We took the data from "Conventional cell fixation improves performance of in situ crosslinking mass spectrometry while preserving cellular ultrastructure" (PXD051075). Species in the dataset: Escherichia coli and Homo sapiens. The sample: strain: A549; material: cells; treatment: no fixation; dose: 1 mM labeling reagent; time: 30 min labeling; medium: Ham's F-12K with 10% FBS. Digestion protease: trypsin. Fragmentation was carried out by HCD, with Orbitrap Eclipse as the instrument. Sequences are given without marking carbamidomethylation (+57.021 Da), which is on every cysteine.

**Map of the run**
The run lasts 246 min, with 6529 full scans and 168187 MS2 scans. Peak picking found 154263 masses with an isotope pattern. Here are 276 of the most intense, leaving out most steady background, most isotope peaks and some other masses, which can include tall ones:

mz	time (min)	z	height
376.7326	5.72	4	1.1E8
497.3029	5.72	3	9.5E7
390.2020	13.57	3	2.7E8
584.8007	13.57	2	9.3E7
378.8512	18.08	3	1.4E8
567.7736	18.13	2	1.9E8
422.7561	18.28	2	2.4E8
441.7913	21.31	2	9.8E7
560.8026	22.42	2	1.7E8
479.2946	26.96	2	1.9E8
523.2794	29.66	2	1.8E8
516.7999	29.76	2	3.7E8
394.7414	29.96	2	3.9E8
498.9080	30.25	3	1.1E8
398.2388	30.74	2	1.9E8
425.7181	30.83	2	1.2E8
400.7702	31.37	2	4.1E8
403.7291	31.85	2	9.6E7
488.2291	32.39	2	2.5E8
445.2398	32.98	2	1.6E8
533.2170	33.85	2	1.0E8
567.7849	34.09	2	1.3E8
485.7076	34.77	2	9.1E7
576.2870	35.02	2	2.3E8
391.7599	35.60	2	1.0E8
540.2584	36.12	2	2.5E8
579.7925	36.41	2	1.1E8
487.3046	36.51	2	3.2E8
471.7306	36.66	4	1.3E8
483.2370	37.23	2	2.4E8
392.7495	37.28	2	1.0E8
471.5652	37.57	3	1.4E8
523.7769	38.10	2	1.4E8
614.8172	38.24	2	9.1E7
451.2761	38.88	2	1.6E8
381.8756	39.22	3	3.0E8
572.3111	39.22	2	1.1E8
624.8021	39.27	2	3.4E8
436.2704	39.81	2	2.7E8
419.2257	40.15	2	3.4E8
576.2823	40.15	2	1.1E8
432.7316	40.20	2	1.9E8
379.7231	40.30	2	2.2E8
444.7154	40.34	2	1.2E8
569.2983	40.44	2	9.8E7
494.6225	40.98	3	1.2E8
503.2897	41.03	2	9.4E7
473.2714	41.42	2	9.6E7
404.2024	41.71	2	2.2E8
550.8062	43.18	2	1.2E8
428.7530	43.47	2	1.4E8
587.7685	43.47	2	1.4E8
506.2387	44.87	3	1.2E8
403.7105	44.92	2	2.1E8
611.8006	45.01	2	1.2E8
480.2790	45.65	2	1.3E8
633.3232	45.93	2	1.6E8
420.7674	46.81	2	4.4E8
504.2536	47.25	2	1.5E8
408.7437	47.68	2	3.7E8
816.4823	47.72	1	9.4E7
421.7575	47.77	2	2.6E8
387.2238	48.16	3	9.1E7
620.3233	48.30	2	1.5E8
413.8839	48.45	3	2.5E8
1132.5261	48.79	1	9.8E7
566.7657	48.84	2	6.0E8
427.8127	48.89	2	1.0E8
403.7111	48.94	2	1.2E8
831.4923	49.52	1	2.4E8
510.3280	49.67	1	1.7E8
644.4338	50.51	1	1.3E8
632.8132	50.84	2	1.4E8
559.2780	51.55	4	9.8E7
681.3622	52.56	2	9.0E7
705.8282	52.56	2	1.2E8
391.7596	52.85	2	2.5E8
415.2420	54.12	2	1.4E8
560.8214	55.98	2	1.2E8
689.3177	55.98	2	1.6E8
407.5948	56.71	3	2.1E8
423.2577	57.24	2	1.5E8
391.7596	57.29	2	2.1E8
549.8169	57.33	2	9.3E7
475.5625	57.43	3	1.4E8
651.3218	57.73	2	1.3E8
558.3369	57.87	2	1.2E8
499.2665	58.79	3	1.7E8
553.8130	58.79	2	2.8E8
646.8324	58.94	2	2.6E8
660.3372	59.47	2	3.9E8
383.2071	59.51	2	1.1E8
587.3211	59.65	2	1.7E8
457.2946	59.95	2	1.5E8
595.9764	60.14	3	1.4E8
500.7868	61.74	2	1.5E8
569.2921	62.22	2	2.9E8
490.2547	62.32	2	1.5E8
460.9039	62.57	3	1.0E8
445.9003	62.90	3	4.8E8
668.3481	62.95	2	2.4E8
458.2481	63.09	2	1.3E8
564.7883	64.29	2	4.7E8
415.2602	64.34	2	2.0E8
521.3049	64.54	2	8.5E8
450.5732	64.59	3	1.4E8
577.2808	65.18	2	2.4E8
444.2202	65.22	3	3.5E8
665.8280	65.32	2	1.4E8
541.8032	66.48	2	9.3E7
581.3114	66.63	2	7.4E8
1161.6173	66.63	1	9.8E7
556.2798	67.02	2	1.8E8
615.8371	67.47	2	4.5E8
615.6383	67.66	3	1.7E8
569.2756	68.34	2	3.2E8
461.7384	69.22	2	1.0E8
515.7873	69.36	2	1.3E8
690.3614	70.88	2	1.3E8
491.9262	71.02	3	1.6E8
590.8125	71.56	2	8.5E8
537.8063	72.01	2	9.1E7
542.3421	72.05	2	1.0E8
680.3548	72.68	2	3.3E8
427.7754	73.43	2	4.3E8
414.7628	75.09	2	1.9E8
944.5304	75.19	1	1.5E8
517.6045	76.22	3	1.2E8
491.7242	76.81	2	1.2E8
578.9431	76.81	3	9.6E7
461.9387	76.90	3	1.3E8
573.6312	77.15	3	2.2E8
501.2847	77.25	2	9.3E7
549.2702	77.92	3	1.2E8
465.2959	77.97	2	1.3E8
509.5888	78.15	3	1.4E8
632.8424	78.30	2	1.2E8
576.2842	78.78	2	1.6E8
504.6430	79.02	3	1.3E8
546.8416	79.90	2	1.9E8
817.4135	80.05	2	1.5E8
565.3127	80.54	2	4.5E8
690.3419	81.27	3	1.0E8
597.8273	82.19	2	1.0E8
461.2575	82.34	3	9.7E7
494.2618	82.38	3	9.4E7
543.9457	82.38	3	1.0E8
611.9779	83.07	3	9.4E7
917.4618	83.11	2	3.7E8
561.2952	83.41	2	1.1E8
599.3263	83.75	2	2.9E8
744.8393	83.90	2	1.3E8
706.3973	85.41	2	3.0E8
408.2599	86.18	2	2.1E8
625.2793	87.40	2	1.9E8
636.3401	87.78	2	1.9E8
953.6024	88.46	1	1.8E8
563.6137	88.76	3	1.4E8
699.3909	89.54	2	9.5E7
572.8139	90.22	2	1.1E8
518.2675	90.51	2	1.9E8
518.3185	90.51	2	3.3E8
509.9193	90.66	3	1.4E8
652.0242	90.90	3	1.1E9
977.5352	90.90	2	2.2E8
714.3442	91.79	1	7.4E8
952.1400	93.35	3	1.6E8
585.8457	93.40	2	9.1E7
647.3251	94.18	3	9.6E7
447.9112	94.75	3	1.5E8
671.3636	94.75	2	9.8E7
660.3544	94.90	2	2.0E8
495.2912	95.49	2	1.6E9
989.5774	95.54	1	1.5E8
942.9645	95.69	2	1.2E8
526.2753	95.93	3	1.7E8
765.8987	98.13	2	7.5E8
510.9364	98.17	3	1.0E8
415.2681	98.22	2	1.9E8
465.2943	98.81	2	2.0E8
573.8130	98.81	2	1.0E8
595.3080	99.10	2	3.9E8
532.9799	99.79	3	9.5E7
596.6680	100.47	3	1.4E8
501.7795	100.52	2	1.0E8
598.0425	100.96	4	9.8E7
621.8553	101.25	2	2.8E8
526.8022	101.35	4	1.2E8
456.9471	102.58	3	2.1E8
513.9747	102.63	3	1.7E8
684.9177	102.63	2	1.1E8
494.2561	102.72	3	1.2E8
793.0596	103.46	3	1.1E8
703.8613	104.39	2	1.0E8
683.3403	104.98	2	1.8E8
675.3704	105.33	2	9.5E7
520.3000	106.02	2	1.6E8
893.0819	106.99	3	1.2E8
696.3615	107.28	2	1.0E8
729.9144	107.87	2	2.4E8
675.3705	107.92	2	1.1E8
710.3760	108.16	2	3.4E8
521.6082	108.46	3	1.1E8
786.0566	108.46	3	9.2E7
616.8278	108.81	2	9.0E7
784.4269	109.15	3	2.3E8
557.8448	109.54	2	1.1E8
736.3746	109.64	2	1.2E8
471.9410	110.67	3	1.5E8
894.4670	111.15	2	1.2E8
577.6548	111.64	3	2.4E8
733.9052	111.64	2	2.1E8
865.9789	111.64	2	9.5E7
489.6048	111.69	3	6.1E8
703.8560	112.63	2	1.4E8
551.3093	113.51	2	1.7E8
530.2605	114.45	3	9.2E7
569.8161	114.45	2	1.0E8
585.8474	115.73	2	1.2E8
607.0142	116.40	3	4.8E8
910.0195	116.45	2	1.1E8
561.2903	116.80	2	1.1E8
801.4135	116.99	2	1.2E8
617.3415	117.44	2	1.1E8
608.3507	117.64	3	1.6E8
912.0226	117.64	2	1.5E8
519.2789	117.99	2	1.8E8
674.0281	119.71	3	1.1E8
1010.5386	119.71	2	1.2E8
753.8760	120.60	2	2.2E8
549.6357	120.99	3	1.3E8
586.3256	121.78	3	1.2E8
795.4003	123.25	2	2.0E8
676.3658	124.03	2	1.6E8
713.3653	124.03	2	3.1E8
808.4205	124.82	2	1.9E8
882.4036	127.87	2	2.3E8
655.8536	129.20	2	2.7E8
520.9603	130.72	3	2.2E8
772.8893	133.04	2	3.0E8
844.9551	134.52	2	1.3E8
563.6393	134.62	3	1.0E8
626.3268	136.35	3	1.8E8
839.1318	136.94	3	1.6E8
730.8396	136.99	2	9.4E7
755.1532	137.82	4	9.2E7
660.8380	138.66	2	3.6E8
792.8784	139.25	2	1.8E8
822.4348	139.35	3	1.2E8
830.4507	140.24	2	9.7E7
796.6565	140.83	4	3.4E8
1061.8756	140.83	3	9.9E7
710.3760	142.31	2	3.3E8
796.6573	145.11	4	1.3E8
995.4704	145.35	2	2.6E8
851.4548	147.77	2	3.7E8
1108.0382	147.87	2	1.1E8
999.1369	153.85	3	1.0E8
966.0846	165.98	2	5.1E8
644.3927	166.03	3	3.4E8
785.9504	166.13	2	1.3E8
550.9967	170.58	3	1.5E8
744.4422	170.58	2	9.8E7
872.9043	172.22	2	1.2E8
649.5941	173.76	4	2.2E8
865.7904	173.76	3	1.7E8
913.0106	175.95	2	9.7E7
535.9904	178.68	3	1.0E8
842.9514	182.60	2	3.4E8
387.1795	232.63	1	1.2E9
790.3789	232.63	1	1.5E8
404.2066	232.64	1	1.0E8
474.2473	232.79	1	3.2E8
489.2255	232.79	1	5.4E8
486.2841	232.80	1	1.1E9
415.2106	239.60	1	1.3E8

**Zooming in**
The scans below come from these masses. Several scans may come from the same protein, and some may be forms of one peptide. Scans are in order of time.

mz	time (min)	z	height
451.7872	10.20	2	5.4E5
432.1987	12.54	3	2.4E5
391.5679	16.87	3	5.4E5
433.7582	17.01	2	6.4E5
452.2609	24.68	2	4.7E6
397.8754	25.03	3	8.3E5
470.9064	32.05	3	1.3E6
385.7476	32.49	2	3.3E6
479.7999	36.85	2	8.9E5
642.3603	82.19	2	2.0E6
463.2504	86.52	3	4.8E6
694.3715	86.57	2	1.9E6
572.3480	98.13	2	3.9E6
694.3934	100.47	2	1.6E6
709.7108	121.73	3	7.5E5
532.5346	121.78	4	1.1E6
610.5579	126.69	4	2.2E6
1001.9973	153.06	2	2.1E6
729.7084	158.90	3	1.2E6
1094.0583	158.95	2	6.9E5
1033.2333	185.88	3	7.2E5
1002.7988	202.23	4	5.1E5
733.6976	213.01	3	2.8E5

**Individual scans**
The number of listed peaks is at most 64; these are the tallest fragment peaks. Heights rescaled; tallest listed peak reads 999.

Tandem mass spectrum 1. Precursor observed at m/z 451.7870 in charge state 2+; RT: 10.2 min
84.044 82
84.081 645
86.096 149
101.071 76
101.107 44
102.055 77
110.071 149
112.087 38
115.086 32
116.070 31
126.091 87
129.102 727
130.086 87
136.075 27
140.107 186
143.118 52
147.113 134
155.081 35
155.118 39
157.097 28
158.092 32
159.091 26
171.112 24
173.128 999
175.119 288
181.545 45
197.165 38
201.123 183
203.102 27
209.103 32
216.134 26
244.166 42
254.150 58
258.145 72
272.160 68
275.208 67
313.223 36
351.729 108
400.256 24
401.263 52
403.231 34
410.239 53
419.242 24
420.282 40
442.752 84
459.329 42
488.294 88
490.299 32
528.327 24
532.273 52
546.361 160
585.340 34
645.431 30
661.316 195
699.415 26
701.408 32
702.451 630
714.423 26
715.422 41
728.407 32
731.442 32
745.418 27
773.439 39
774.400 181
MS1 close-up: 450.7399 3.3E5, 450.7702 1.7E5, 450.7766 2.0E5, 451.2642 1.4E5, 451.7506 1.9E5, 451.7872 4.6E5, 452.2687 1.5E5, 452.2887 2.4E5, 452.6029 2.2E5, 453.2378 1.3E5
Ions assigned:
147.11 → y1 +K
275.21 → y2 +K
459.33 → y3 +K[Propionyl]
546.36 → y4 +S
645.43 → y5 +V
702.45 → y6 +G
351.73 → y6++
401.26 → y7++ +V
201.12 → b2 +TV
258.15 → b3 +G
129.10 → y1-H2O
130.09 → y1-NH3
173.13 → a2
400.26 → internal-SK[Propionyl]K
84.08 → Imm-K-NH3
101.11 → Imm-K
Candidate sequences:
1. TVGVSK[Propionyl]KK [likely, 75%]
2. TVGVSKK[Propionyl]K [unlikely, 10%]
Source protein: Small ribosomal subunit protein uS13 (RPS18, P62269)

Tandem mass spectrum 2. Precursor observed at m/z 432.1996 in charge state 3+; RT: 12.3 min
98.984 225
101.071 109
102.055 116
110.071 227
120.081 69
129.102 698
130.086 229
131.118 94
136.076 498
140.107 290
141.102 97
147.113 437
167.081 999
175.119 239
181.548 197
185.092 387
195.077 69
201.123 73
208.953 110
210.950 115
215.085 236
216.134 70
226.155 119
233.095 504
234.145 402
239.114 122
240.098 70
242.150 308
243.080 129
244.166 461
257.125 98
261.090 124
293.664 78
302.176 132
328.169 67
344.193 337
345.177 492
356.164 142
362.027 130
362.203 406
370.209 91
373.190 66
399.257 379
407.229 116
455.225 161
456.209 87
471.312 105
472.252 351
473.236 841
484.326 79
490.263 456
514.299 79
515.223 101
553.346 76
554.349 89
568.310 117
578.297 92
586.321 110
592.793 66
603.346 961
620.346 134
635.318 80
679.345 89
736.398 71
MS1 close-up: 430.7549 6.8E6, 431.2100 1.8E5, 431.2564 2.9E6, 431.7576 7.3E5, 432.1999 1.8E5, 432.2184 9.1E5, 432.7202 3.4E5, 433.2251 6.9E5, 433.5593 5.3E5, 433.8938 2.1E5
Ions assigned:
175.12 → y1 +R
515.22 → y9++
141.10 → a2
110.07 → Imm-H
Candidate sequences:
1. PAPPCASCHAAR [possible, 45%]
Source protein: Cytoplasmic tRNA 2-thiolation protein 1 (CTU1, Q7Z7A3), if the peptide is right

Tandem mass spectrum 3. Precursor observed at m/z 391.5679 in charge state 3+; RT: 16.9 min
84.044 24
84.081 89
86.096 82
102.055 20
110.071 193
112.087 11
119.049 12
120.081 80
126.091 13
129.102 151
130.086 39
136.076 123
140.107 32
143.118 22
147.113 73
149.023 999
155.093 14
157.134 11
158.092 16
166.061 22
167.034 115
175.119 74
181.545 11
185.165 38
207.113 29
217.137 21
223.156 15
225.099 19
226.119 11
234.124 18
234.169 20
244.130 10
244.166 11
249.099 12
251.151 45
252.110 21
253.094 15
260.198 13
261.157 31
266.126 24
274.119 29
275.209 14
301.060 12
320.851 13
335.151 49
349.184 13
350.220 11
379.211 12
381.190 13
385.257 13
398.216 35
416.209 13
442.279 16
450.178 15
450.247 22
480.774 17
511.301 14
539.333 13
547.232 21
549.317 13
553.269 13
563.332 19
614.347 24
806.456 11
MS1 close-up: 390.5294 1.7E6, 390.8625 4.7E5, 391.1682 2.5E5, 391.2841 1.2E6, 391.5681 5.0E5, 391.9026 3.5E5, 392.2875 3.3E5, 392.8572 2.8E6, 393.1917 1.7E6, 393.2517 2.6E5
Ions assigned:
147.11 → y1 +K
261.16 → y2 +N
398.22 → y3 +H
511.30 → y4 +L
480.77 → y8++
320.85 → y8+++
350.22 → b3 +VLH
549.32 → b5 +QA
129.10 → y1-H2O
130.09 → y1-NH3
244.13 → y2-NH3
381.19 → y3-NH3
806.46 → y7-NH3
185.17 → a2
84.04 → Imm-Q-NH3
84.08 → Imm-K-NH3
86.10 → Imm-L/I
110.07 → Imm-H
Candidate sequences:
1. VLHQALLHNK [confident, 99%]
Source protein: ATP-binding cassette sub-family C member 3 (ABCC3, O15438)

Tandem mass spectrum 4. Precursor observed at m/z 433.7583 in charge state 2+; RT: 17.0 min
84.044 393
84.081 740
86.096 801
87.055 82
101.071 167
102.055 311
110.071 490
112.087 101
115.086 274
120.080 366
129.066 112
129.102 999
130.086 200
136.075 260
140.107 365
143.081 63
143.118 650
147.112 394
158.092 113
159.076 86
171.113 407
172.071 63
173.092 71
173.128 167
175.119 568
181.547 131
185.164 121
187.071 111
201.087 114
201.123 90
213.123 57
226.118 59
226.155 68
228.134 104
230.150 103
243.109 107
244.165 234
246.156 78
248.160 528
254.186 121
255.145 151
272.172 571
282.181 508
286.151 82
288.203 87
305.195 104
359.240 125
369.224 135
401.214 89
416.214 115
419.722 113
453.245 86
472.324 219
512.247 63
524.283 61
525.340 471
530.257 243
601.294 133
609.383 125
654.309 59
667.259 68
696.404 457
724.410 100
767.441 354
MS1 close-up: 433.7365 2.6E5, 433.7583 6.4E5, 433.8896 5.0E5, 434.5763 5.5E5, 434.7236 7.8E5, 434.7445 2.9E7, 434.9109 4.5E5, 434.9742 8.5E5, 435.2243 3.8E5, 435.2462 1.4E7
Ions assigned:
147.11 → y1 +K
244.17 → y2 +P
525.34 → y4 +PK[Propionyl]
696.40 → y6 +GN
767.44 → y7 +A
171.11 → b2 +VA
228.13 → b3 +G
129.10 → y1-H2O
130.09 → y1-NH3
226.16 → y2-H2O
143.12 → a2
243.11 → internal-AGN
453.25 → internal-GNPK[Propionyl]
84.08 → Imm-K-NH3
87.06 → Imm-N
Candidate sequences:
1. VAGNPK[Propionyl]PK [probable, 90%]
Source protein: Palladin (PALLD, Q8WX93)

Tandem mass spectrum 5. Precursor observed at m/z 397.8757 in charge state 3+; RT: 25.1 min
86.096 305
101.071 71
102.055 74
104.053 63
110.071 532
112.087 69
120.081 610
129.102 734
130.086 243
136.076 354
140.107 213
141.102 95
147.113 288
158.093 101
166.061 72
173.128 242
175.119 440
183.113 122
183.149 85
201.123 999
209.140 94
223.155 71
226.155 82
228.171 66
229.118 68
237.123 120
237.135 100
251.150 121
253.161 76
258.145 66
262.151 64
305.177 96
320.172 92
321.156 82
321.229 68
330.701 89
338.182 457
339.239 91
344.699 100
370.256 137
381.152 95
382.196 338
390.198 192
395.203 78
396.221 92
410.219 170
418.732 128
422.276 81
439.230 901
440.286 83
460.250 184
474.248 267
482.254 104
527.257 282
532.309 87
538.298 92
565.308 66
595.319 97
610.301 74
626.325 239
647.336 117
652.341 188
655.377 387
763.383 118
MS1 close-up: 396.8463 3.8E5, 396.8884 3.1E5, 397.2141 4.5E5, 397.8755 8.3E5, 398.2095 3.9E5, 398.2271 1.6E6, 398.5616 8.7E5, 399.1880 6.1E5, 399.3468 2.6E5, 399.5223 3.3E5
Ions assigned:
147.11 → y1 +K
390.20 → y4 +GGE
527.26 → y5 +H
626.33 → y6 +V
763.38 → y7 +H
382.20 → y7++
482.25 → y9++ +SL
229.12 → b2 +DL
129.10 → y1-H2O
130.09 → y1-NH3
258.15 → y2-H2O
201.12 → a2
320.17 → internal-SLH-H2O
338.18 → internal-SLH
381.15 → internal-HGGE
86.10 → Imm-L/I
102.06 → Imm-E
110.07 → Imm-H
Candidate sequences:
1. DLSLHVHGGEK [confident, 99%]
Source protein: ATP-binding cassette sub-family C member 3 (ABCC3, O15438)

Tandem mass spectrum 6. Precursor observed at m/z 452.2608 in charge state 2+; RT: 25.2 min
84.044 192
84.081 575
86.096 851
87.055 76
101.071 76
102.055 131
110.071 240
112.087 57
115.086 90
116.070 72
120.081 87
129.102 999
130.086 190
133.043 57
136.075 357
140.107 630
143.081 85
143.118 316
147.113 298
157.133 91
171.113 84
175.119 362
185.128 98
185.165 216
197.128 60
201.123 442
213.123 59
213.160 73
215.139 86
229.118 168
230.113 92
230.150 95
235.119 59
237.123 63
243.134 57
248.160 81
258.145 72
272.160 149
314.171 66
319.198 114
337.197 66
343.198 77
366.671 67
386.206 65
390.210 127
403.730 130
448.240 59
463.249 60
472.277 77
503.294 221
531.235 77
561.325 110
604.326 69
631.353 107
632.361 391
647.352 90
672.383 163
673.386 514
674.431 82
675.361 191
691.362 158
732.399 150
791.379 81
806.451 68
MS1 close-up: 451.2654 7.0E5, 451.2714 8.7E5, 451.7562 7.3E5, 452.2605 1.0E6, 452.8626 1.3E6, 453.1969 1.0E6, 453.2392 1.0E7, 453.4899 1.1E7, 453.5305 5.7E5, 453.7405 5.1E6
Ions assigned:
147.11 → y1 +K
248.16 → y2 +T
561.33 → y4 +K[Propionyl]E
632.36 → y5 +A
272.16 → b2 +SK[Propionyl]
343.20 → b3 +A
129.10 → y1-H2O
130.09 → y1-NH3
230.15 → y2-H2O
84.04 → Imm-E-H2O
84.08 → Imm-K-NH3
102.06 → Imm-E
Candidate sequences:
1. SK[Propionyl]AK[Propionyl]ETK [possible, 40%]
Source protein: Ubiquitin carboxyl-terminal hydrolase 26 (USP26, Q9BXU7), if the peptide is right

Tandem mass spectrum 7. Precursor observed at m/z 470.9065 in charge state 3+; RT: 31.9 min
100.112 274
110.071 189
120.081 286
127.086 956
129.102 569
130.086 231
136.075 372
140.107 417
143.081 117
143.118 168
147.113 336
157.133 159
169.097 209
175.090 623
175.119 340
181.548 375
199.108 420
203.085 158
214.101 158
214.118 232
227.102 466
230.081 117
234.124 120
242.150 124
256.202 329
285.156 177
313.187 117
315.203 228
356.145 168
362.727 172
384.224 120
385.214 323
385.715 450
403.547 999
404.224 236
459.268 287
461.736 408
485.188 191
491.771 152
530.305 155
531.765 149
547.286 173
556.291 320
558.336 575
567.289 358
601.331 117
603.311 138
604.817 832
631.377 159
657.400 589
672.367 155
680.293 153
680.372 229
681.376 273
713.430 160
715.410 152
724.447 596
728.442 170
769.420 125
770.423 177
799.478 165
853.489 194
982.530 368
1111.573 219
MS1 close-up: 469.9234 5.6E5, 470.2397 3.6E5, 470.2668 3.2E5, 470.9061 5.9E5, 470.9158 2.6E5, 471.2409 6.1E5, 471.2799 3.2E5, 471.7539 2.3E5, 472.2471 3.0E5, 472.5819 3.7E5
Ions assigned:
147.11 → y1 +K
315.20 → y3 +PA
724.45 → y7
362.73 → y7++
853.49 → y8 +E
982.53 → y9 +E
491.77 → y9++
1111.57 → y10 +E
556.29 → y10++
604.82 → y11++ +P
403.55 → y11+++
203.09 → b2 +AM
129.10 → y1-H2O
130.09 → y1-NH3
547.29 → y10-H2O++
175.09 → a2
356.15 → internal-PEE
485.19 → internal-PEEE
Candidate sequences:
1. AMPEEEPVRGPAK [confident, 99%]
Source protein: Probable ATP-dependent RNA helicase DDX27 (DDX27, Q96GQ7)
Likely also present: AAAAVVAAAAR/2 at m/z 471.28, with b2 143.08, y1 175.12, b3 214.12, b4 285.16, b5 384.22, y5 459.27, y6 558.34, y7 657.40, y8 728.44, y9 799.48

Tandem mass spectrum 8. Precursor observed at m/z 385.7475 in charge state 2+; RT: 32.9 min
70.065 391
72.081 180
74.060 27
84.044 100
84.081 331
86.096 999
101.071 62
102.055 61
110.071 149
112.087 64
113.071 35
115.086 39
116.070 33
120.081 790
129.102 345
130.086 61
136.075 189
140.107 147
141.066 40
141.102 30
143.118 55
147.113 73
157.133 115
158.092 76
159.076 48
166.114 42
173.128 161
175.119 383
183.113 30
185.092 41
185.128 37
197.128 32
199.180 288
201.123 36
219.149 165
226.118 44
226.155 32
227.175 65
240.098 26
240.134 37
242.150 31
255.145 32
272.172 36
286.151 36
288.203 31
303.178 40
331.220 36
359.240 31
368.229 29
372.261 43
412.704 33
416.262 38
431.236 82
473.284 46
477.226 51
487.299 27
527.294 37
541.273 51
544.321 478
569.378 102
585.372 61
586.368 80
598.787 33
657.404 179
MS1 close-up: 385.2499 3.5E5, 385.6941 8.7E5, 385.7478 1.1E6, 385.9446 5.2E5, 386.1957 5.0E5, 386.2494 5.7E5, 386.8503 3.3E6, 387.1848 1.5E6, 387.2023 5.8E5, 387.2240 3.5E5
Ions assigned:
175.12 → y1 +R
288.20 → y2 +I
359.24 → y3 +A
473.28 → y4 +N
544.32 → y5 +A
657.40 → y6 +I
227.18 → b2 +LI
158.09 → y1-NH3
527.29 → y5-NH3
199.18 → a2
86.10 → Imm-L/I
112.09 → Imm-R-NH3
Candidate sequences:
1. LIANAIR [probable, 90%]
Source protein: [F-actin]-monooxygenase MICAL2 (MICAL2, O94851)

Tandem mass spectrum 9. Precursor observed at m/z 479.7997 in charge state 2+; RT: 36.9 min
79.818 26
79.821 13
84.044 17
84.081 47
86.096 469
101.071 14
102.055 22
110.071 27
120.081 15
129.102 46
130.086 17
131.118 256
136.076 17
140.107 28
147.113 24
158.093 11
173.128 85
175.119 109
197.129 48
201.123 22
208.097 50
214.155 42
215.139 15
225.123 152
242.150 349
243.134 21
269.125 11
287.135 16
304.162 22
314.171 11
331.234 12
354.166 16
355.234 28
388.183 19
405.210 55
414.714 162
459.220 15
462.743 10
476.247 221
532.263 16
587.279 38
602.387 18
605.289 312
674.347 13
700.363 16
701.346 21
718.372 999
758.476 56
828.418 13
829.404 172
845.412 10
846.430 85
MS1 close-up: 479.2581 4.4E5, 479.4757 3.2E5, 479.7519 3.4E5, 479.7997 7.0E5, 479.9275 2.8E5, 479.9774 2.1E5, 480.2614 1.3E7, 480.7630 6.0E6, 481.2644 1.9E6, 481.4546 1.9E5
Ions assigned:
147.11 → y1 +K
331.23 → y2 +K[Propionyl]
602.39 → y4 +SK[Propionyl]
758.48 → y6 +GV
201.12 → b2 +TV
129.10 → y1-H2O
130.09 → y1-NH3
173.13 → a2
84.08 → Imm-K-NH3
Candidate sequences:
1. TVGVSK[Propionyl]K[Propionyl]K [possible, 40%]
Source protein: Small ribosomal subunit protein uS13 (RPS18, P62269), if the peptide is right

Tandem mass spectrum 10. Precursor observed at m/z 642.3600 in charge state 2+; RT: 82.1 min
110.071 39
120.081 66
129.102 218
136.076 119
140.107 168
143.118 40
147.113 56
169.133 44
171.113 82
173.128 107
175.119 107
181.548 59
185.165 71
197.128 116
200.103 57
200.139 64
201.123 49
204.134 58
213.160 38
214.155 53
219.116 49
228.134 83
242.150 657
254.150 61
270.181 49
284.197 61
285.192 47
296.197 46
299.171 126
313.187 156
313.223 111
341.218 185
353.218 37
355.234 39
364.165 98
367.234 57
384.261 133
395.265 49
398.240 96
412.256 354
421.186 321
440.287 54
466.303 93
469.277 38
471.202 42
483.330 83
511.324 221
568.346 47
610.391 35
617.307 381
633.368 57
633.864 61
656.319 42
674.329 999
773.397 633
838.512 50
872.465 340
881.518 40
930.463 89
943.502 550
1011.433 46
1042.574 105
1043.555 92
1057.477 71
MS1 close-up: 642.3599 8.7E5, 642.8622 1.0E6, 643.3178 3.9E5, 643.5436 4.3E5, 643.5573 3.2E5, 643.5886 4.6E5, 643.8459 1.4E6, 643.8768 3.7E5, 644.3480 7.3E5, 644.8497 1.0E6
Ions assigned:
147.11 → y1 +K
204.13 → y2 +G
364.17 → y3 +C
421.19 → y4 +G
617.31 → y6 +PV
674.33 → y7 +G
773.40 → y8 +V
872.47 → y9 +V
943.50 → y10 +A
1042.57 → y11 +V
242.15 → b3 +GAL
341.22 → b4 +V
412.26 → b5 +A
511.32 → b6 +V
610.39 → b7 +V
129.10 → y1-H2O
214.16 → a3
313.22 → a4
384.26 → a5
483.33 → a6
143.12 → internal-VA-CO
169.13 → internal-PV-CO
171.11 → internal-VA
185.17 → internal-LV-CO
197.13 → internal-PV
213.16 → internal-LV
254.15 → internal-VGP
270.18 → internal-VAV
284.20 → internal-ALV
353.22 → internal-VVGP
355.23 → internal-ALVA
471.20 → internal-PVGCG
Candidate sequences:
1. GALVAVVGPVGCGK [confident, 99%]
Source protein: ATP-binding cassette sub-family C member 3 (ABCC3, O15438)

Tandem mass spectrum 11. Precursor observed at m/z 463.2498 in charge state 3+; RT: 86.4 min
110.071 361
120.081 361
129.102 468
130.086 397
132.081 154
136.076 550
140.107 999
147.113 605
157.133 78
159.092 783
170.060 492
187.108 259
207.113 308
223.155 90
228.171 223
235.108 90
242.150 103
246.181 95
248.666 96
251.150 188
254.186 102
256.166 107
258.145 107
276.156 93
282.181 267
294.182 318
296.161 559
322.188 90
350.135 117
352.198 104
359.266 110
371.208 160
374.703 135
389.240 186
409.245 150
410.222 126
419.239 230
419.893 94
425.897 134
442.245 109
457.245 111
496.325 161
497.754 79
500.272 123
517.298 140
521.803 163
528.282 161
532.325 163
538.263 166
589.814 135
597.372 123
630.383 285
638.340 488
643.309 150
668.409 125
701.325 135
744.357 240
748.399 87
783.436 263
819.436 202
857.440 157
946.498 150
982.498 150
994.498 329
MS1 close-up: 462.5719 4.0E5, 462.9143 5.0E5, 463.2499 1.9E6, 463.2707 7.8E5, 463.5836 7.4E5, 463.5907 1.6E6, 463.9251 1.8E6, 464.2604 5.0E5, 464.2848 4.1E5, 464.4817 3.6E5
Ions assigned:
147.11 → y1 +K
246.18 → y2 +V
359.27 → y3 +L
496.33 → y4 +H
248.67 → y4++
597.37 → y5 +T
668.41 → y6 +A
783.44 → y7 +D
946.50 → y8 +Y
371.21 → b2 +WK[Propionyl]
442.25 → b3 +A
129.10 → y1-H2O
130.09 → y1-NH3
228.17 → y2-H2O
500.27 → y9-H2O++
457.25 → precursor-H2O+++
350.14 → internal-AYD
352.20 → internal-THL
110.07 → Imm-H
136.08 → Imm-Y
159.09 → Imm-W
Candidate sequences:
1. WK[Propionyl]AYDATHLVK [probable, 90%]
Source protein: S-formylglutathione hydrolase (ESD, P10768)

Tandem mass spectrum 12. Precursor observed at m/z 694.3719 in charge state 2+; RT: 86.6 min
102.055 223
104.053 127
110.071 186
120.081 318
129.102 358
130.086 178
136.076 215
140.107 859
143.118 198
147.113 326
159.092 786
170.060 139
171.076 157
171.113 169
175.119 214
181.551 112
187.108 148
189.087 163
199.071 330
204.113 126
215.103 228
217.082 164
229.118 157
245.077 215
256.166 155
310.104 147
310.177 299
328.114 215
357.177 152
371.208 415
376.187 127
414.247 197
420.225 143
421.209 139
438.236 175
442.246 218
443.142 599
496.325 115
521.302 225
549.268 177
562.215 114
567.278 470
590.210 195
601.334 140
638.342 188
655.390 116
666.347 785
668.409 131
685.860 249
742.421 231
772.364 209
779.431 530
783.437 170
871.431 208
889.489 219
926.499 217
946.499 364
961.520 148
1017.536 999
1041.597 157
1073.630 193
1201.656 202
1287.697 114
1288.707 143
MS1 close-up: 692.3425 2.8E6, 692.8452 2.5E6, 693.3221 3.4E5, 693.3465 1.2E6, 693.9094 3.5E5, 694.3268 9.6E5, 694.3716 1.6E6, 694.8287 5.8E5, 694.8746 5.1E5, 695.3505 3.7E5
The same neutral mass as scan 11, at another charge and at about the same time. Recurring here: scan 11's b2, b3, y1, y4, y6, y7 and y8.
Ions assigned:
147.11 → y1 +K
496.33 → y4 +HLV
668.41 → y6 +AT
783.44 → y7 +D
946.50 → y8 +Y
1017.54 → y9 +A
1201.66 → y10 +K[Propionyl]
601.33 → y10++
371.21 → b2 +WK[Propionyl]
442.25 → b3 +A
129.10 → y1-H2O
130.09 → y1-NH3
414.25 → a3
685.86 → precursor-NH3++
110.07 → Imm-H
136.08 → Imm-Y
159.09 → Imm-W
Candidate sequences:
1. WK[Propionyl]AYDATHLVK [probable, 90%]
Source protein: S-formylglutathione hydrolase (ESD, P10768)

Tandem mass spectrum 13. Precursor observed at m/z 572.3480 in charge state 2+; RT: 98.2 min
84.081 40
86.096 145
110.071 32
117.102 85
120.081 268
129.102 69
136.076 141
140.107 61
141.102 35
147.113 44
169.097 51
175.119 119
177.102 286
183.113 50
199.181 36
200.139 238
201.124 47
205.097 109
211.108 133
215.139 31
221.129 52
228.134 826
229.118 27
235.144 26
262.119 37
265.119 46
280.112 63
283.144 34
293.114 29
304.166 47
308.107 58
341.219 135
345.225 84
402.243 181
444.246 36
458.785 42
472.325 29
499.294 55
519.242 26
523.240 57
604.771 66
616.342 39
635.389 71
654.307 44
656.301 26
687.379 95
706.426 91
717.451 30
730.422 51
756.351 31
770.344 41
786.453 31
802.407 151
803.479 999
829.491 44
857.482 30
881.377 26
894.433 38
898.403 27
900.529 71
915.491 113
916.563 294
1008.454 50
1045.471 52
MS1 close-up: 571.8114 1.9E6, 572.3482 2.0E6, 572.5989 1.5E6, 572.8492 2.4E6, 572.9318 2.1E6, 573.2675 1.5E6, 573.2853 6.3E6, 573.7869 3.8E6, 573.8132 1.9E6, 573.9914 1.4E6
Ions assigned:
175.12 → y1 +R
472.33 → y3 +LK[Propionyl]
635.39 → y4 +Y
706.43 → y5 +A
803.48 → y6 +P
402.24 → y6++
916.56 → y7 +L
458.79 → y7++
228.13 → b2 +VQ
341.22 → b3 +L
786.45 → y6-NH3
211.11 → b2-NH3
200.14 → a2
141.10 → internal-PA-CO
169.10 → internal-PA
86.10 → Imm-L/I
136.08 → Imm-Y
Candidate sequences:
1. VQLPAYLK[Propionyl]R [probable, 90%]
Source protein: CDGSH iron-sulfur domain-containing protein 2 (CISD2, Q8N5K1)

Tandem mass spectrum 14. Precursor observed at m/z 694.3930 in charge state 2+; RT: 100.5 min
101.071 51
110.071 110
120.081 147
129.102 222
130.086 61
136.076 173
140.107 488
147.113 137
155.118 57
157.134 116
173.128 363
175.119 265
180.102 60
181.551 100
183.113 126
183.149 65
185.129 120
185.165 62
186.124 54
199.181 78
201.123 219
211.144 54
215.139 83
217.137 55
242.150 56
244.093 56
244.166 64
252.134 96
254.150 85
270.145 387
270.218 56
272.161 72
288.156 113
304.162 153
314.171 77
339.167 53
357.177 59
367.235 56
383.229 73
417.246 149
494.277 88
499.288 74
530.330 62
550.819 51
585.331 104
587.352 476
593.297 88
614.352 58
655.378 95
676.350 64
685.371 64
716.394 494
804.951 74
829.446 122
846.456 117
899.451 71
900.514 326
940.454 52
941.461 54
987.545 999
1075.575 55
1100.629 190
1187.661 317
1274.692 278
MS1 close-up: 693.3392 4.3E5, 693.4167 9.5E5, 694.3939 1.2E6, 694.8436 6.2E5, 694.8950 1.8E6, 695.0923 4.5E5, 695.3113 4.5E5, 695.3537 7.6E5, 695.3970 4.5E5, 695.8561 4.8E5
Ions assigned:
175.12 → y1 +R
304.16 → y2 +E
417.25 → y3 +I
530.33 → y4 +L
587.35 → y5 +G
716.39 → y6 +E
900.51 → y7 +K[Propionyl]
987.55 → y8 +S
494.28 → y8++
1100.63 → y9 +L
550.82 → y9++
1187.66 → y10 +S
1274.69 → y11 +S
201.12 → b2 +IS
288.16 → b3 +S
585.33 → y10-H2O++
183.11 → b2-H2O
270.15 → b3-H2O
383.23 → b4-H2O
173.13 → a2
244.17 → internal-SK[Propionyl]-CO
254.15 → internal-SK[Propionyl]-H2O
272.16 → internal-SK[Propionyl]
314.17 → internal-K[Propionyl]E
Candidate sequences:
1. ISSLSK[Propionyl]EGLIER [probable, 90%]
Source protein: Large ribosomal subunit protein mL45 (MRPL45, Q9BRJ2)

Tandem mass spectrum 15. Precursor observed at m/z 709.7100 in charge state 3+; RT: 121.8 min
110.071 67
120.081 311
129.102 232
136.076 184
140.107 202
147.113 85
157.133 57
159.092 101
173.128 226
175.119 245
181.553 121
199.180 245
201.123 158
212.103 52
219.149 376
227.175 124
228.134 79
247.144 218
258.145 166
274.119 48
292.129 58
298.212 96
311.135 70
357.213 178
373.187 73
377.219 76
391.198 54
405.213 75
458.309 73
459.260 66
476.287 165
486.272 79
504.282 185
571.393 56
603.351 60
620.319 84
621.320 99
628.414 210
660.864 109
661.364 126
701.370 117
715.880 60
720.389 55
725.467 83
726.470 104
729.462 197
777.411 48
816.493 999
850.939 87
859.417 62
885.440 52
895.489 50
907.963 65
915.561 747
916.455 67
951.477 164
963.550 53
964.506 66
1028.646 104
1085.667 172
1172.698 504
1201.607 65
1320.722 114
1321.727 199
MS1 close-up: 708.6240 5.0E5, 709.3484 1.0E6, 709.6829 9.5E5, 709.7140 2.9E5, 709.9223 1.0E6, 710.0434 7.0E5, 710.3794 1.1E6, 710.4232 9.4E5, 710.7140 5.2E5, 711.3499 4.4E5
Ions assigned:
175.12 → y1 +R
895.49 → y6
1320.72 → y10
660.86 → y10++
201.12 → b2 +TV
777.41 → b13++
173.13 → a2
110.07 → Imm-H
120.08 → Imm-F
136.08 → Imm-Y
661.36 → y10++ isotope
Candidate sequences:
1. TVINFTMPNTIK[Propionyl]HYVHR [unlikely, 35%]
Source protein: Probable ATP-dependent RNA helicase DDX27 (DDX27, Q96GQ7), if the peptide is right

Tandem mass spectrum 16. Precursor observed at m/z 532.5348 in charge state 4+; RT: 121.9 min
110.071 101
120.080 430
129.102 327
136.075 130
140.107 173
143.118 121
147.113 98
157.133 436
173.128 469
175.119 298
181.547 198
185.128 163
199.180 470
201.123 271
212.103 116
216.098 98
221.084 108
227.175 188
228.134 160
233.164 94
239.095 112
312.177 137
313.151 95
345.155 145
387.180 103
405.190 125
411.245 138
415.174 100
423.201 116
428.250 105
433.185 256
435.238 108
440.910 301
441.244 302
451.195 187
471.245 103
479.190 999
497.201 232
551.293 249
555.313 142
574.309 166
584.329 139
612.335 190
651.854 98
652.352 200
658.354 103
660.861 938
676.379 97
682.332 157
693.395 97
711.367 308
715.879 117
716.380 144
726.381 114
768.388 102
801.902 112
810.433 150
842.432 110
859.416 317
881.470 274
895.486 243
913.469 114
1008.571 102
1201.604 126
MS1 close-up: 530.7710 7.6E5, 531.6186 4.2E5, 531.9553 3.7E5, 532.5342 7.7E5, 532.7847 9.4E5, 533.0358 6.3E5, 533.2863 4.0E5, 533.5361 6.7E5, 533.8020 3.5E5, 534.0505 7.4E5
Ions assigned:
175.12 → y1 +R
312.18 → y2 +H
411.25 → y3 +V
574.31 → y4 +Y
711.37 → y5 +H
895.49 → y6 +K[Propionyl]
1008.57 → y7 +I
555.31 → y8++ +T
612.34 → y9++ +N
660.86 → y10++ +P
440.91 → y10+++
726.38 → y11++ +M
201.12 → b2 +TV
428.25 → b4 +IN
651.85 → y10-H2O++
652.35 → y10-NH3++
768.39 → y12-NH3++
658.35 → b6-H2O
173.13 → a2
313.15 → internal-PNT
110.07 → Imm-H
120.08 → Imm-F
136.08 → Imm-Y
441.24 → y10+++ isotope
Candidate sequences:
1. TVINFTMPNTIK[Propionyl]HYVHR [probable, 90%]
Source protein: Probable ATP-dependent RNA helicase DDX27 (DDX27, Q96GQ7)

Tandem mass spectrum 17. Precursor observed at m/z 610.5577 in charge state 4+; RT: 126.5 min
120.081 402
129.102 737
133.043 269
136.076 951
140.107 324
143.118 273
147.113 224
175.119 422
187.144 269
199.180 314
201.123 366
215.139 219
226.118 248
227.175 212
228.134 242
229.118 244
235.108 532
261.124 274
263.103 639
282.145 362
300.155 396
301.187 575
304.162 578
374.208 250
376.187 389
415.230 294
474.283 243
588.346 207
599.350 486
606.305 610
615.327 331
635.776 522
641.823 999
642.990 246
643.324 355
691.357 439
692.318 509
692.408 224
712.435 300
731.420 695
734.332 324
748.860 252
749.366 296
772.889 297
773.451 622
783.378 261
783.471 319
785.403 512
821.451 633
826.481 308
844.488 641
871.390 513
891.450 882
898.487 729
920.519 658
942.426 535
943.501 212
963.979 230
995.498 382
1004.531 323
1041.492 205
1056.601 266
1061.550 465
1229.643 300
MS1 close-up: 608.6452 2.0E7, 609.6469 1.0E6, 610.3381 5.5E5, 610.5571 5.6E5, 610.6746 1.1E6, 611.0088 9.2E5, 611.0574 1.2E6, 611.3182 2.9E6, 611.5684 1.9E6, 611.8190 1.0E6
Ions assigned:
147.11 → y1 +K
301.19 → y3 +PG
415.23 → y4 +N
599.35 → y5 +K[Propionyl]
712.44 → y6 +L
783.47 → y7 +A
943.50 → y8 +C
635.78 → b13++
692.32 → b14++ +L
748.86 → b15++ +I
129.10 → y1-H2O
606.31 → precursor-NH3++++
120.08 → Imm-F
133.04 → Imm-C(cam)
749.37 → b15++ isotope
Candidate sequences:
1. MSIFGHSMGGHGALICALK[Propionyl]NPGK [possible, 40%]
Source protein: S-formylglutathione hydrolase (ESD, P10768), if the peptide is right

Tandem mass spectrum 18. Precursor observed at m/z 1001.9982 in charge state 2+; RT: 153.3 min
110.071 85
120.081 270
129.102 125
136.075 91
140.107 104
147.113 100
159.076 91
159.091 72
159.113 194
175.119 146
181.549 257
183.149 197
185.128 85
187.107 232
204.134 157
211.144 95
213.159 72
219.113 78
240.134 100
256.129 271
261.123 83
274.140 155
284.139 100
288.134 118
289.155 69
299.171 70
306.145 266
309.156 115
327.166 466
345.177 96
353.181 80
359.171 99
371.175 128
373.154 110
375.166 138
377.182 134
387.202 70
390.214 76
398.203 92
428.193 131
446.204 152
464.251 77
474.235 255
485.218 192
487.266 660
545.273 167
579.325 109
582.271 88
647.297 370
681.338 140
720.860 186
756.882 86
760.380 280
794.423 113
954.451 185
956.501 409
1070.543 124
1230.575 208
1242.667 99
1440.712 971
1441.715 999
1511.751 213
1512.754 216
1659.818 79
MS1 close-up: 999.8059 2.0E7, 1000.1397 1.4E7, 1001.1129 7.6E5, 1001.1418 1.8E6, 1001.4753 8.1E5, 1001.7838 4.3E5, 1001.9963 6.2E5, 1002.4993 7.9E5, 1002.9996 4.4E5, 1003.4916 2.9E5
Ions assigned:
147.11 → y1 +K
204.13 → y2 +G
390.21 → y3 +W
487.27 → y4 +P
647.30 → y5 +C
760.38 → y6 +L
956.50 → y8 +PV
1070.54 → y9 +N
1230.58 → y10 +C
1440.71 → y12 +PI
720.86 → y12++
1511.75 → y13 +A
187.11 → b2 +SV
274.14 → b3 +S
345.18 → b4 +A
129.10 → y1-H2O
256.13 → b3-H2O
327.17 → b4-H2O
474.24 → b5-H2O
545.27 → b6-H2O
159.11 → a2
159.08 → internal-SA
183.15 → internal-PI-CO
211.14 → internal-PI
213.16 → internal-VL
219.11 → internal-AF
284.14 → internal-PW
288.13 → internal-SAF-H2O
306.15 → internal-SAF
371.18 → internal-PIC
377.18 → internal-SAFA
387.20 → internal-AFAP
485.22 → internal-PICN
582.27 → internal-PICNP
681.34 → internal-PICNPV
120.08 → Imm-F
159.09 → Imm-W
1441.72 → y12 isotope
1512.75 → y13 isotope
Candidate sequences:
1. SVSAFAPICNPVLCPWGK [confident, 99%]
Source protein: S-formylglutathione hydrolase (ESD, P10768)

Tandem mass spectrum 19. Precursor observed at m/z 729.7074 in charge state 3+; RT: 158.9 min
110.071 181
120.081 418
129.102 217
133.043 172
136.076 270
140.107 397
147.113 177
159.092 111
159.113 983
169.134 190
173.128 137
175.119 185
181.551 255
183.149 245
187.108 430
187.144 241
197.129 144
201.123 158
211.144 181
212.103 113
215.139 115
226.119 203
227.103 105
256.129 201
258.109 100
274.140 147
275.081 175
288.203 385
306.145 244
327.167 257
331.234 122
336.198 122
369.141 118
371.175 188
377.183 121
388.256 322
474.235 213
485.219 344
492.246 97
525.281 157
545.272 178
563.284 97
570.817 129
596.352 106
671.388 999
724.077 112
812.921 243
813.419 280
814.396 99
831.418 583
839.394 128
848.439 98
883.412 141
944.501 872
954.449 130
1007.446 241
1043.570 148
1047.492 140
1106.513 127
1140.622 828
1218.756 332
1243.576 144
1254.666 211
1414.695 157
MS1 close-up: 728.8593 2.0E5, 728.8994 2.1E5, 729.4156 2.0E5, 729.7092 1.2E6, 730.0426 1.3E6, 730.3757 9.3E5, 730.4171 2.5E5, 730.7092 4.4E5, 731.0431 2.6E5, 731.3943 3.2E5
Relative to scan 18, the neutral mass is about 184.12 Da heavier. Recurring here: that scan's b2, b3 and y1. Moved by the same mass: that scan's y2 to 388.26 (y3 here), y4 to 671.39 (y5 here), y5 to 831.42 (y6 here), y6 to 944.50 (y7 here), y8 to 1140.62 (y9 here).
Ions assigned:
147.11 → y1 +K
331.23 → y2 +K[Propionyl]
388.26 → y3 +G
671.39 → y5 +PW
336.20 → y5++
831.42 → y6 +C
944.50 → y7 +L
1043.57 → y8 +V
1140.62 → y9 +P
570.82 → y9++
1254.67 → y10 +N
1414.70 → y11 +C
812.92 → y13++ +PI
848.44 → y14++ +A
187.11 → b2 +SV
274.14 → b3 +S
492.25 → b5 +AF
563.28 → b6 +A
1047.49 → b10
129.10 → y1-H2O
814.40 → y6-NH3
256.13 → b3-H2O
327.17 → b4-H2O
474.24 → b5-H2O
545.27 → b6-H2O
159.11 → a2
169.13 → internal-PV-CO
183.15 → internal-PI-CO
197.13 → internal-PV
211.14 → internal-PI
212.10 → internal-NP
275.08 → internal-CN
306.15 → internal-SAF
371.18 → internal-PIC
377.18 → internal-SAFA
485.22 → internal-PICN
525.28 → internal-PWGK[Propionyl]
120.08 → Imm-F
133.04 → Imm-C(cam)
159.09 → Imm-W
813.42 → y13++ isotope
Candidate sequences:
1. SVSAFAPICNPVLCPWGK[Propionyl]K [probable, 90%]
Source protein: S-formylglutathione hydrolase (ESD, P10768)

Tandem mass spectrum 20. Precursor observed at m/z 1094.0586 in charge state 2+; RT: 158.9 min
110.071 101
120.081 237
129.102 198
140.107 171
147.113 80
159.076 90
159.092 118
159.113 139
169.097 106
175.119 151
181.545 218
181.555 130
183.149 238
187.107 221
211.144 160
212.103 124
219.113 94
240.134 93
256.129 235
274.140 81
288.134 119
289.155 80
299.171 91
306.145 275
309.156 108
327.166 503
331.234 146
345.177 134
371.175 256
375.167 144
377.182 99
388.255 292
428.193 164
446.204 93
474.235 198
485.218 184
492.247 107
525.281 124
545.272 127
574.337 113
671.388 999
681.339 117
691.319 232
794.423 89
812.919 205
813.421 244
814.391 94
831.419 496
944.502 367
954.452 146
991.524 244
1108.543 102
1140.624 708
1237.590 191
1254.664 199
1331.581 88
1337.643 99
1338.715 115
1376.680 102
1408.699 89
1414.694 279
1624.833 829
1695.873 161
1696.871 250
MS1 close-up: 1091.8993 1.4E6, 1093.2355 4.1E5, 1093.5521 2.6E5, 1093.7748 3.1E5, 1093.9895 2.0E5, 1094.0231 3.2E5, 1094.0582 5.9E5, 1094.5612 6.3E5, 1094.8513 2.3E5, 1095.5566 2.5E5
Same neutral mass as scan 19, in a different charge state and at about the same time. Shared peaks include scan 19's y3, y5, y6, y7, y9, y10, y11 and y13++.
Ions assigned:
147.11 → y1 +K
331.23 → y2 +K[Propionyl]
388.26 → y3 +G
574.34 → y4 +W
671.39 → y5 +P
831.42 → y6 +C
944.50 → y7 +L
1140.62 → y9 +PV
1254.66 → y10 +N
1414.69 → y11 +C
1624.83 → y13 +PI
812.92 → y13++
1695.87 → y14 +A
187.11 → b2 +SV
274.14 → b3 +S
345.18 → b4 +A
492.25 → b5 +F
129.10 → y1-H2O
814.39 → y6-NH3
169.10 → b2-H2O
256.13 → b3-H2O
327.17 → b4-H2O
474.24 → b5-H2O
545.27 → b6-H2O
159.11 → a2
159.08 → internal-SA
183.15 → internal-PI-CO
211.14 → internal-PI
212.10 → internal-NP
219.11 → internal-AF
288.13 → internal-SAF-H2O
306.15 → internal-SAF
371.18 → internal-PIC
377.18 → internal-SAFA
485.22 → internal-PICN
525.28 → internal-PWGK[Propionyl]
681.34 → internal-PICNPV
120.08 → Imm-F
159.09 → Imm-W
813.42 → y13++ isotope
1696.87 → y14 isotope
Candidate sequences:
1. SVSAFAPICNPVLCPWGK[Propionyl]K [probable, 90%]
Source protein: S-formylglutathione hydrolase (ESD, P10768)

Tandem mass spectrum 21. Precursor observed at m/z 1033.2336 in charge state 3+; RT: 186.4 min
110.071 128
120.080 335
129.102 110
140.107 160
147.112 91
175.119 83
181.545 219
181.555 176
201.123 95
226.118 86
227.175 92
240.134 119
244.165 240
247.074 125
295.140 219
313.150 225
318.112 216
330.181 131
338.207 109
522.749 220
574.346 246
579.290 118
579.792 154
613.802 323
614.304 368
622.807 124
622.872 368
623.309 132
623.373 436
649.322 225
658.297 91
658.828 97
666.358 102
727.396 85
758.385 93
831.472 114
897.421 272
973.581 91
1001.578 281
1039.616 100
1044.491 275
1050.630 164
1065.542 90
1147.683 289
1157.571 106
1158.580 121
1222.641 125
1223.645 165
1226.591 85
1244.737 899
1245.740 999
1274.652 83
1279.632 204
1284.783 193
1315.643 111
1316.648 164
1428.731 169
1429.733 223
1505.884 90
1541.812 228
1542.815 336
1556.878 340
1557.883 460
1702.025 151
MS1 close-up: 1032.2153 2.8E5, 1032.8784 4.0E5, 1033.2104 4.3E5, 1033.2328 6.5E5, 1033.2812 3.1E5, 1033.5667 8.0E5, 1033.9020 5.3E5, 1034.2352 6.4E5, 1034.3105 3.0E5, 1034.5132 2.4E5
Ions assigned:
147.11 → y1 +K
244.17 → y2 +P
1050.63 → y11
1147.68 → y12 +P
574.35 → y12++
1244.74 → y13 +P
622.87 → y13++
1556.88 → y16 +PSQ
658.30 → b6
897.42 → b9 +PAA
1044.49 → b10 +F
522.75 → b10++
1157.57 → b11 +L
579.29 → b11++
622.81 → b12++ +S
1315.64 → b13 +A
1428.73 → b14 +L
1541.81 → b15 +L
129.10 → y1-H2O
1226.59 → b12-H2O
613.80 → b12-H2O++
649.32 → b13-H2O++
201.12 → internal-LS
226.12 → internal-QP
227.18 → internal-LL
240.13 → internal-PAA
295.14 → internal-PSQ-H2O
313.15 → internal-PSQ
110.07 → Imm-H
120.08 → Imm-F
579.79 → b11++ isotope
614.30 → b12-H2O++ isotope
623.31 → b12++ isotope
623.37 → y13++ isotope
1158.58 → b11 isotope
1245.74 → y13 isotope
1316.65 → b13 isotope
1429.73 → b14 isotope
1542.82 → b15 isotope
1557.88 → y16 isotope
Candidate sequences:
1. FGHSQTPAAFLSALLPSQPPPAAVNALGLPK [probable, 90%]
Source protein: Palladin (PALLD, Q8WX93)

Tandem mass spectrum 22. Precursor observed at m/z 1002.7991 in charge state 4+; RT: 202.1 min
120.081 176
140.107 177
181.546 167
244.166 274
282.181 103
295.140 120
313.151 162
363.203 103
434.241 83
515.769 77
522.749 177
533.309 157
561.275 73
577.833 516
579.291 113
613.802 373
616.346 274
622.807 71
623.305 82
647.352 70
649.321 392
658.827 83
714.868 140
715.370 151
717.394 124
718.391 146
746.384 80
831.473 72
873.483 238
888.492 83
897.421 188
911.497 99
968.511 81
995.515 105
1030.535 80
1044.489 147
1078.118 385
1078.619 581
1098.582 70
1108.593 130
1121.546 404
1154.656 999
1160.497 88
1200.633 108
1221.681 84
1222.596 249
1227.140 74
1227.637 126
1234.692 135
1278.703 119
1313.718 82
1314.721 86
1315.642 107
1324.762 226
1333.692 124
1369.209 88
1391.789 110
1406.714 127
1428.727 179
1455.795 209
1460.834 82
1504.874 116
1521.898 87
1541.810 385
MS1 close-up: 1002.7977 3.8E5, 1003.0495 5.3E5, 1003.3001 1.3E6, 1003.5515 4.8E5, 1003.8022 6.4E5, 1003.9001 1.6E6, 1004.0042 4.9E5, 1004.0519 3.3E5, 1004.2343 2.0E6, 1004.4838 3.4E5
Ions assigned:
244.17 → y2 +PK
616.35 → y6
717.39 → y7 +T
873.48 → y9 +GV
1154.66 → y11 +PK[Propionyl]
577.83 → y11++
1324.76 → y13 +GL
1078.12 → y22++
897.42 → b9
1044.49 → b10 +F
522.75 → b10++
579.29 → b11++ +L
622.81 → b12++ +S
1315.64 → b13 +A
1428.73 → b14 +L
714.87 → b14++
1541.81 → b15 +L
613.80 → b12-H2O++
649.32 → b13-H2O++
282.18 → internal-PK[Propionyl]
295.14 → internal-PSQ-H2O
313.15 → internal-PSQ
363.20 → internal-PPPA
434.24 → internal-PPPAA
533.31 → internal-PPPAAV
120.08 → Imm-F
623.31 → b12++ isotope
715.37 → b14++ isotope
1078.62 → y22++ isotope
Candidate sequences:
1. FGHSQTPAAFLSALLPSQPPPAAVNALGLPK[Propionyl]GVTPAGFPK [possible, 40%]
Source protein: Palladin (PALLD, Q8WX93), if the peptide is right

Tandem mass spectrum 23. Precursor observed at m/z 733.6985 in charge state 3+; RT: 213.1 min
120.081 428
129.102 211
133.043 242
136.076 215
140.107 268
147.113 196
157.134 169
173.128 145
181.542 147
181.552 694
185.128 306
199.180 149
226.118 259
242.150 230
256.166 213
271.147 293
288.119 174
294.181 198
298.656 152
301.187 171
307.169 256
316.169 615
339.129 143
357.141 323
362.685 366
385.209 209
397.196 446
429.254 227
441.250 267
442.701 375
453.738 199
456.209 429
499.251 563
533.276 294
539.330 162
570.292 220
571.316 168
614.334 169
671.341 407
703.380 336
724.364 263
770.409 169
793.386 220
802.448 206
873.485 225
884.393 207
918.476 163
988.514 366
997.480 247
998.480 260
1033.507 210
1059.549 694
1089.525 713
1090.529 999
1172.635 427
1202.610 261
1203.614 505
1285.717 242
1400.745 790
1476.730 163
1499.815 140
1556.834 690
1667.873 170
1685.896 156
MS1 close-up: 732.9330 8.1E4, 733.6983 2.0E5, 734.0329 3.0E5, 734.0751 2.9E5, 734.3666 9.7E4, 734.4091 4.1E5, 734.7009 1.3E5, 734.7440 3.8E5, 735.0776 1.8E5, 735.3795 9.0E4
Ions assigned:
147.11 → y1 +K
294.18 → y2 +F
441.25 → y3 +F
570.29 → y4 +E
671.34 → y5 +T
770.41 → y6 +V
1089.53 → y9 +GDF
1202.61 → y10 +L
185.13 → b1 +[Propionyl]-K
256.17 → b2 +A
385.21 → b3 +E
499.25 → b4 +N
298.66 → b5++ +P
724.36 → b6 +Q
362.69 → b6++
884.39 → b7 +C
442.70 → b7++
997.48 → b8 +L
129.10 → y1-H2O
793.39 → y13-H2O++
157.13 → a1
120.08 → Imm-F
133.04 → Imm-C(cam)
998.48 → b8 isotope
Candidate sequences:
1. [Propionyl]-KAENPQCLLGDFVTEFFK [possible, 55%]
2. K[Propionyl]AENPQCLLGDFVTEFFK [unlikely, 35%]
Source protein: Rab3 GTPase-activating protein catalytic subunit (RAB3GAP1, Q15042)

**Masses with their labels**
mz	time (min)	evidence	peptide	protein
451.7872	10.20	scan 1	TVGVSK[Propionyl]KK (site uncertain)	RPS18
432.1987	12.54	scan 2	PAPPCASCHAAR (only a guess)	CTU1, if the peptide is right
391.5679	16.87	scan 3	VLHQALLHNK	ABCC3
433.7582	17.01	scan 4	VAGNPK[Propionyl]PK	PALLD
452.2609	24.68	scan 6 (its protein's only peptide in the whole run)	SK[Propionyl]AK[Propionyl]ETK (only a guess)	USP26, if the peptide is right (rests on one peptide)
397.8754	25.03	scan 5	DLSLHVHGGEK	ABCC3
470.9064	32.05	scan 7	AMPEEEPVRGPAK	DDX27
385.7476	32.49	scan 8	LIANAIR	MICAL2
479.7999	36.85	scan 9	TVGVSK[Propionyl]K[Propionyl]K (only a guess)	RPS18, if the peptide is right
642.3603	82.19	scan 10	GALVAVVGPVGCGK	ABCC3
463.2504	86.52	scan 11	WK[Propionyl]AYDATHLVK	ESD
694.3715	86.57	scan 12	WK[Propionyl]AYDATHLVK	ESD
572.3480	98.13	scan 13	VQLPAYLK[Propionyl]R	CISD2
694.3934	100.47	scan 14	ISSLSK[Propionyl]EGLIER	MRPL45
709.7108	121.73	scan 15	TVINFTMPNTIK[Propionyl]HYVHR (only a guess)	DDX27, if the peptide is right
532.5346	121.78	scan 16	TVINFTMPNTIK[Propionyl]HYVHR	DDX27
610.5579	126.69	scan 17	MSIFGHSMGGHGALICALK[Propionyl]NPGK (only a guess)	ESD, if the peptide is right
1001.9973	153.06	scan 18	SVSAFAPICNPVLCPWGK	ESD
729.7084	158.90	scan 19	SVSAFAPICNPVLCPWGK[Propionyl]K	ESD
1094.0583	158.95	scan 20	SVSAFAPICNPVLCPWGK[Propionyl]K	ESD
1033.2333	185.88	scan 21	FGHSQTPAAFLSALLPSQPPPAAVNALGLPK	PALLD
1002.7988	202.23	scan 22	FGHSQTPAAFLSALLPSQPPPAAVNALGLPK[Propionyl]GVTPAGFPK (only a guess)	PALLD, if the peptide is right
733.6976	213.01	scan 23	[Propionyl]-KAENPQCLLGDFVTEFFK (site uncertain)	RAB3GAP1

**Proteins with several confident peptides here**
- Scans 3, 5 and 10: 3 peptides of ATP-binding cassette sub-family C member 3 (ABCC3, O15438). These scans cover residues 654-667, 1043-1052 and 1308-1318 of its 1527 residues.
- Scans 4 and 21: 2 peptides of Palladin (PALLD, Q8WX93). These scans cover residues 844-874 and 1024-1031 of its 1383 residues. Scan 22 may belong here too.
- Scans 7 and 16: 2 peptides of Probable ATP-dependent RNA helicase DDX27 (DDX27, Q96GQ7). These scans cover residues 503-519 and 695-707 of its 765 residues. Scan 15 may belong here too.
- Scans 11, 12, 18, 19 and 20: 3 peptides of S-formylglutathione hydrolase (ESD, P10768). These scans cover residues 168-186 and 199-209 of its 282 residues. Scan 17 may belong here too.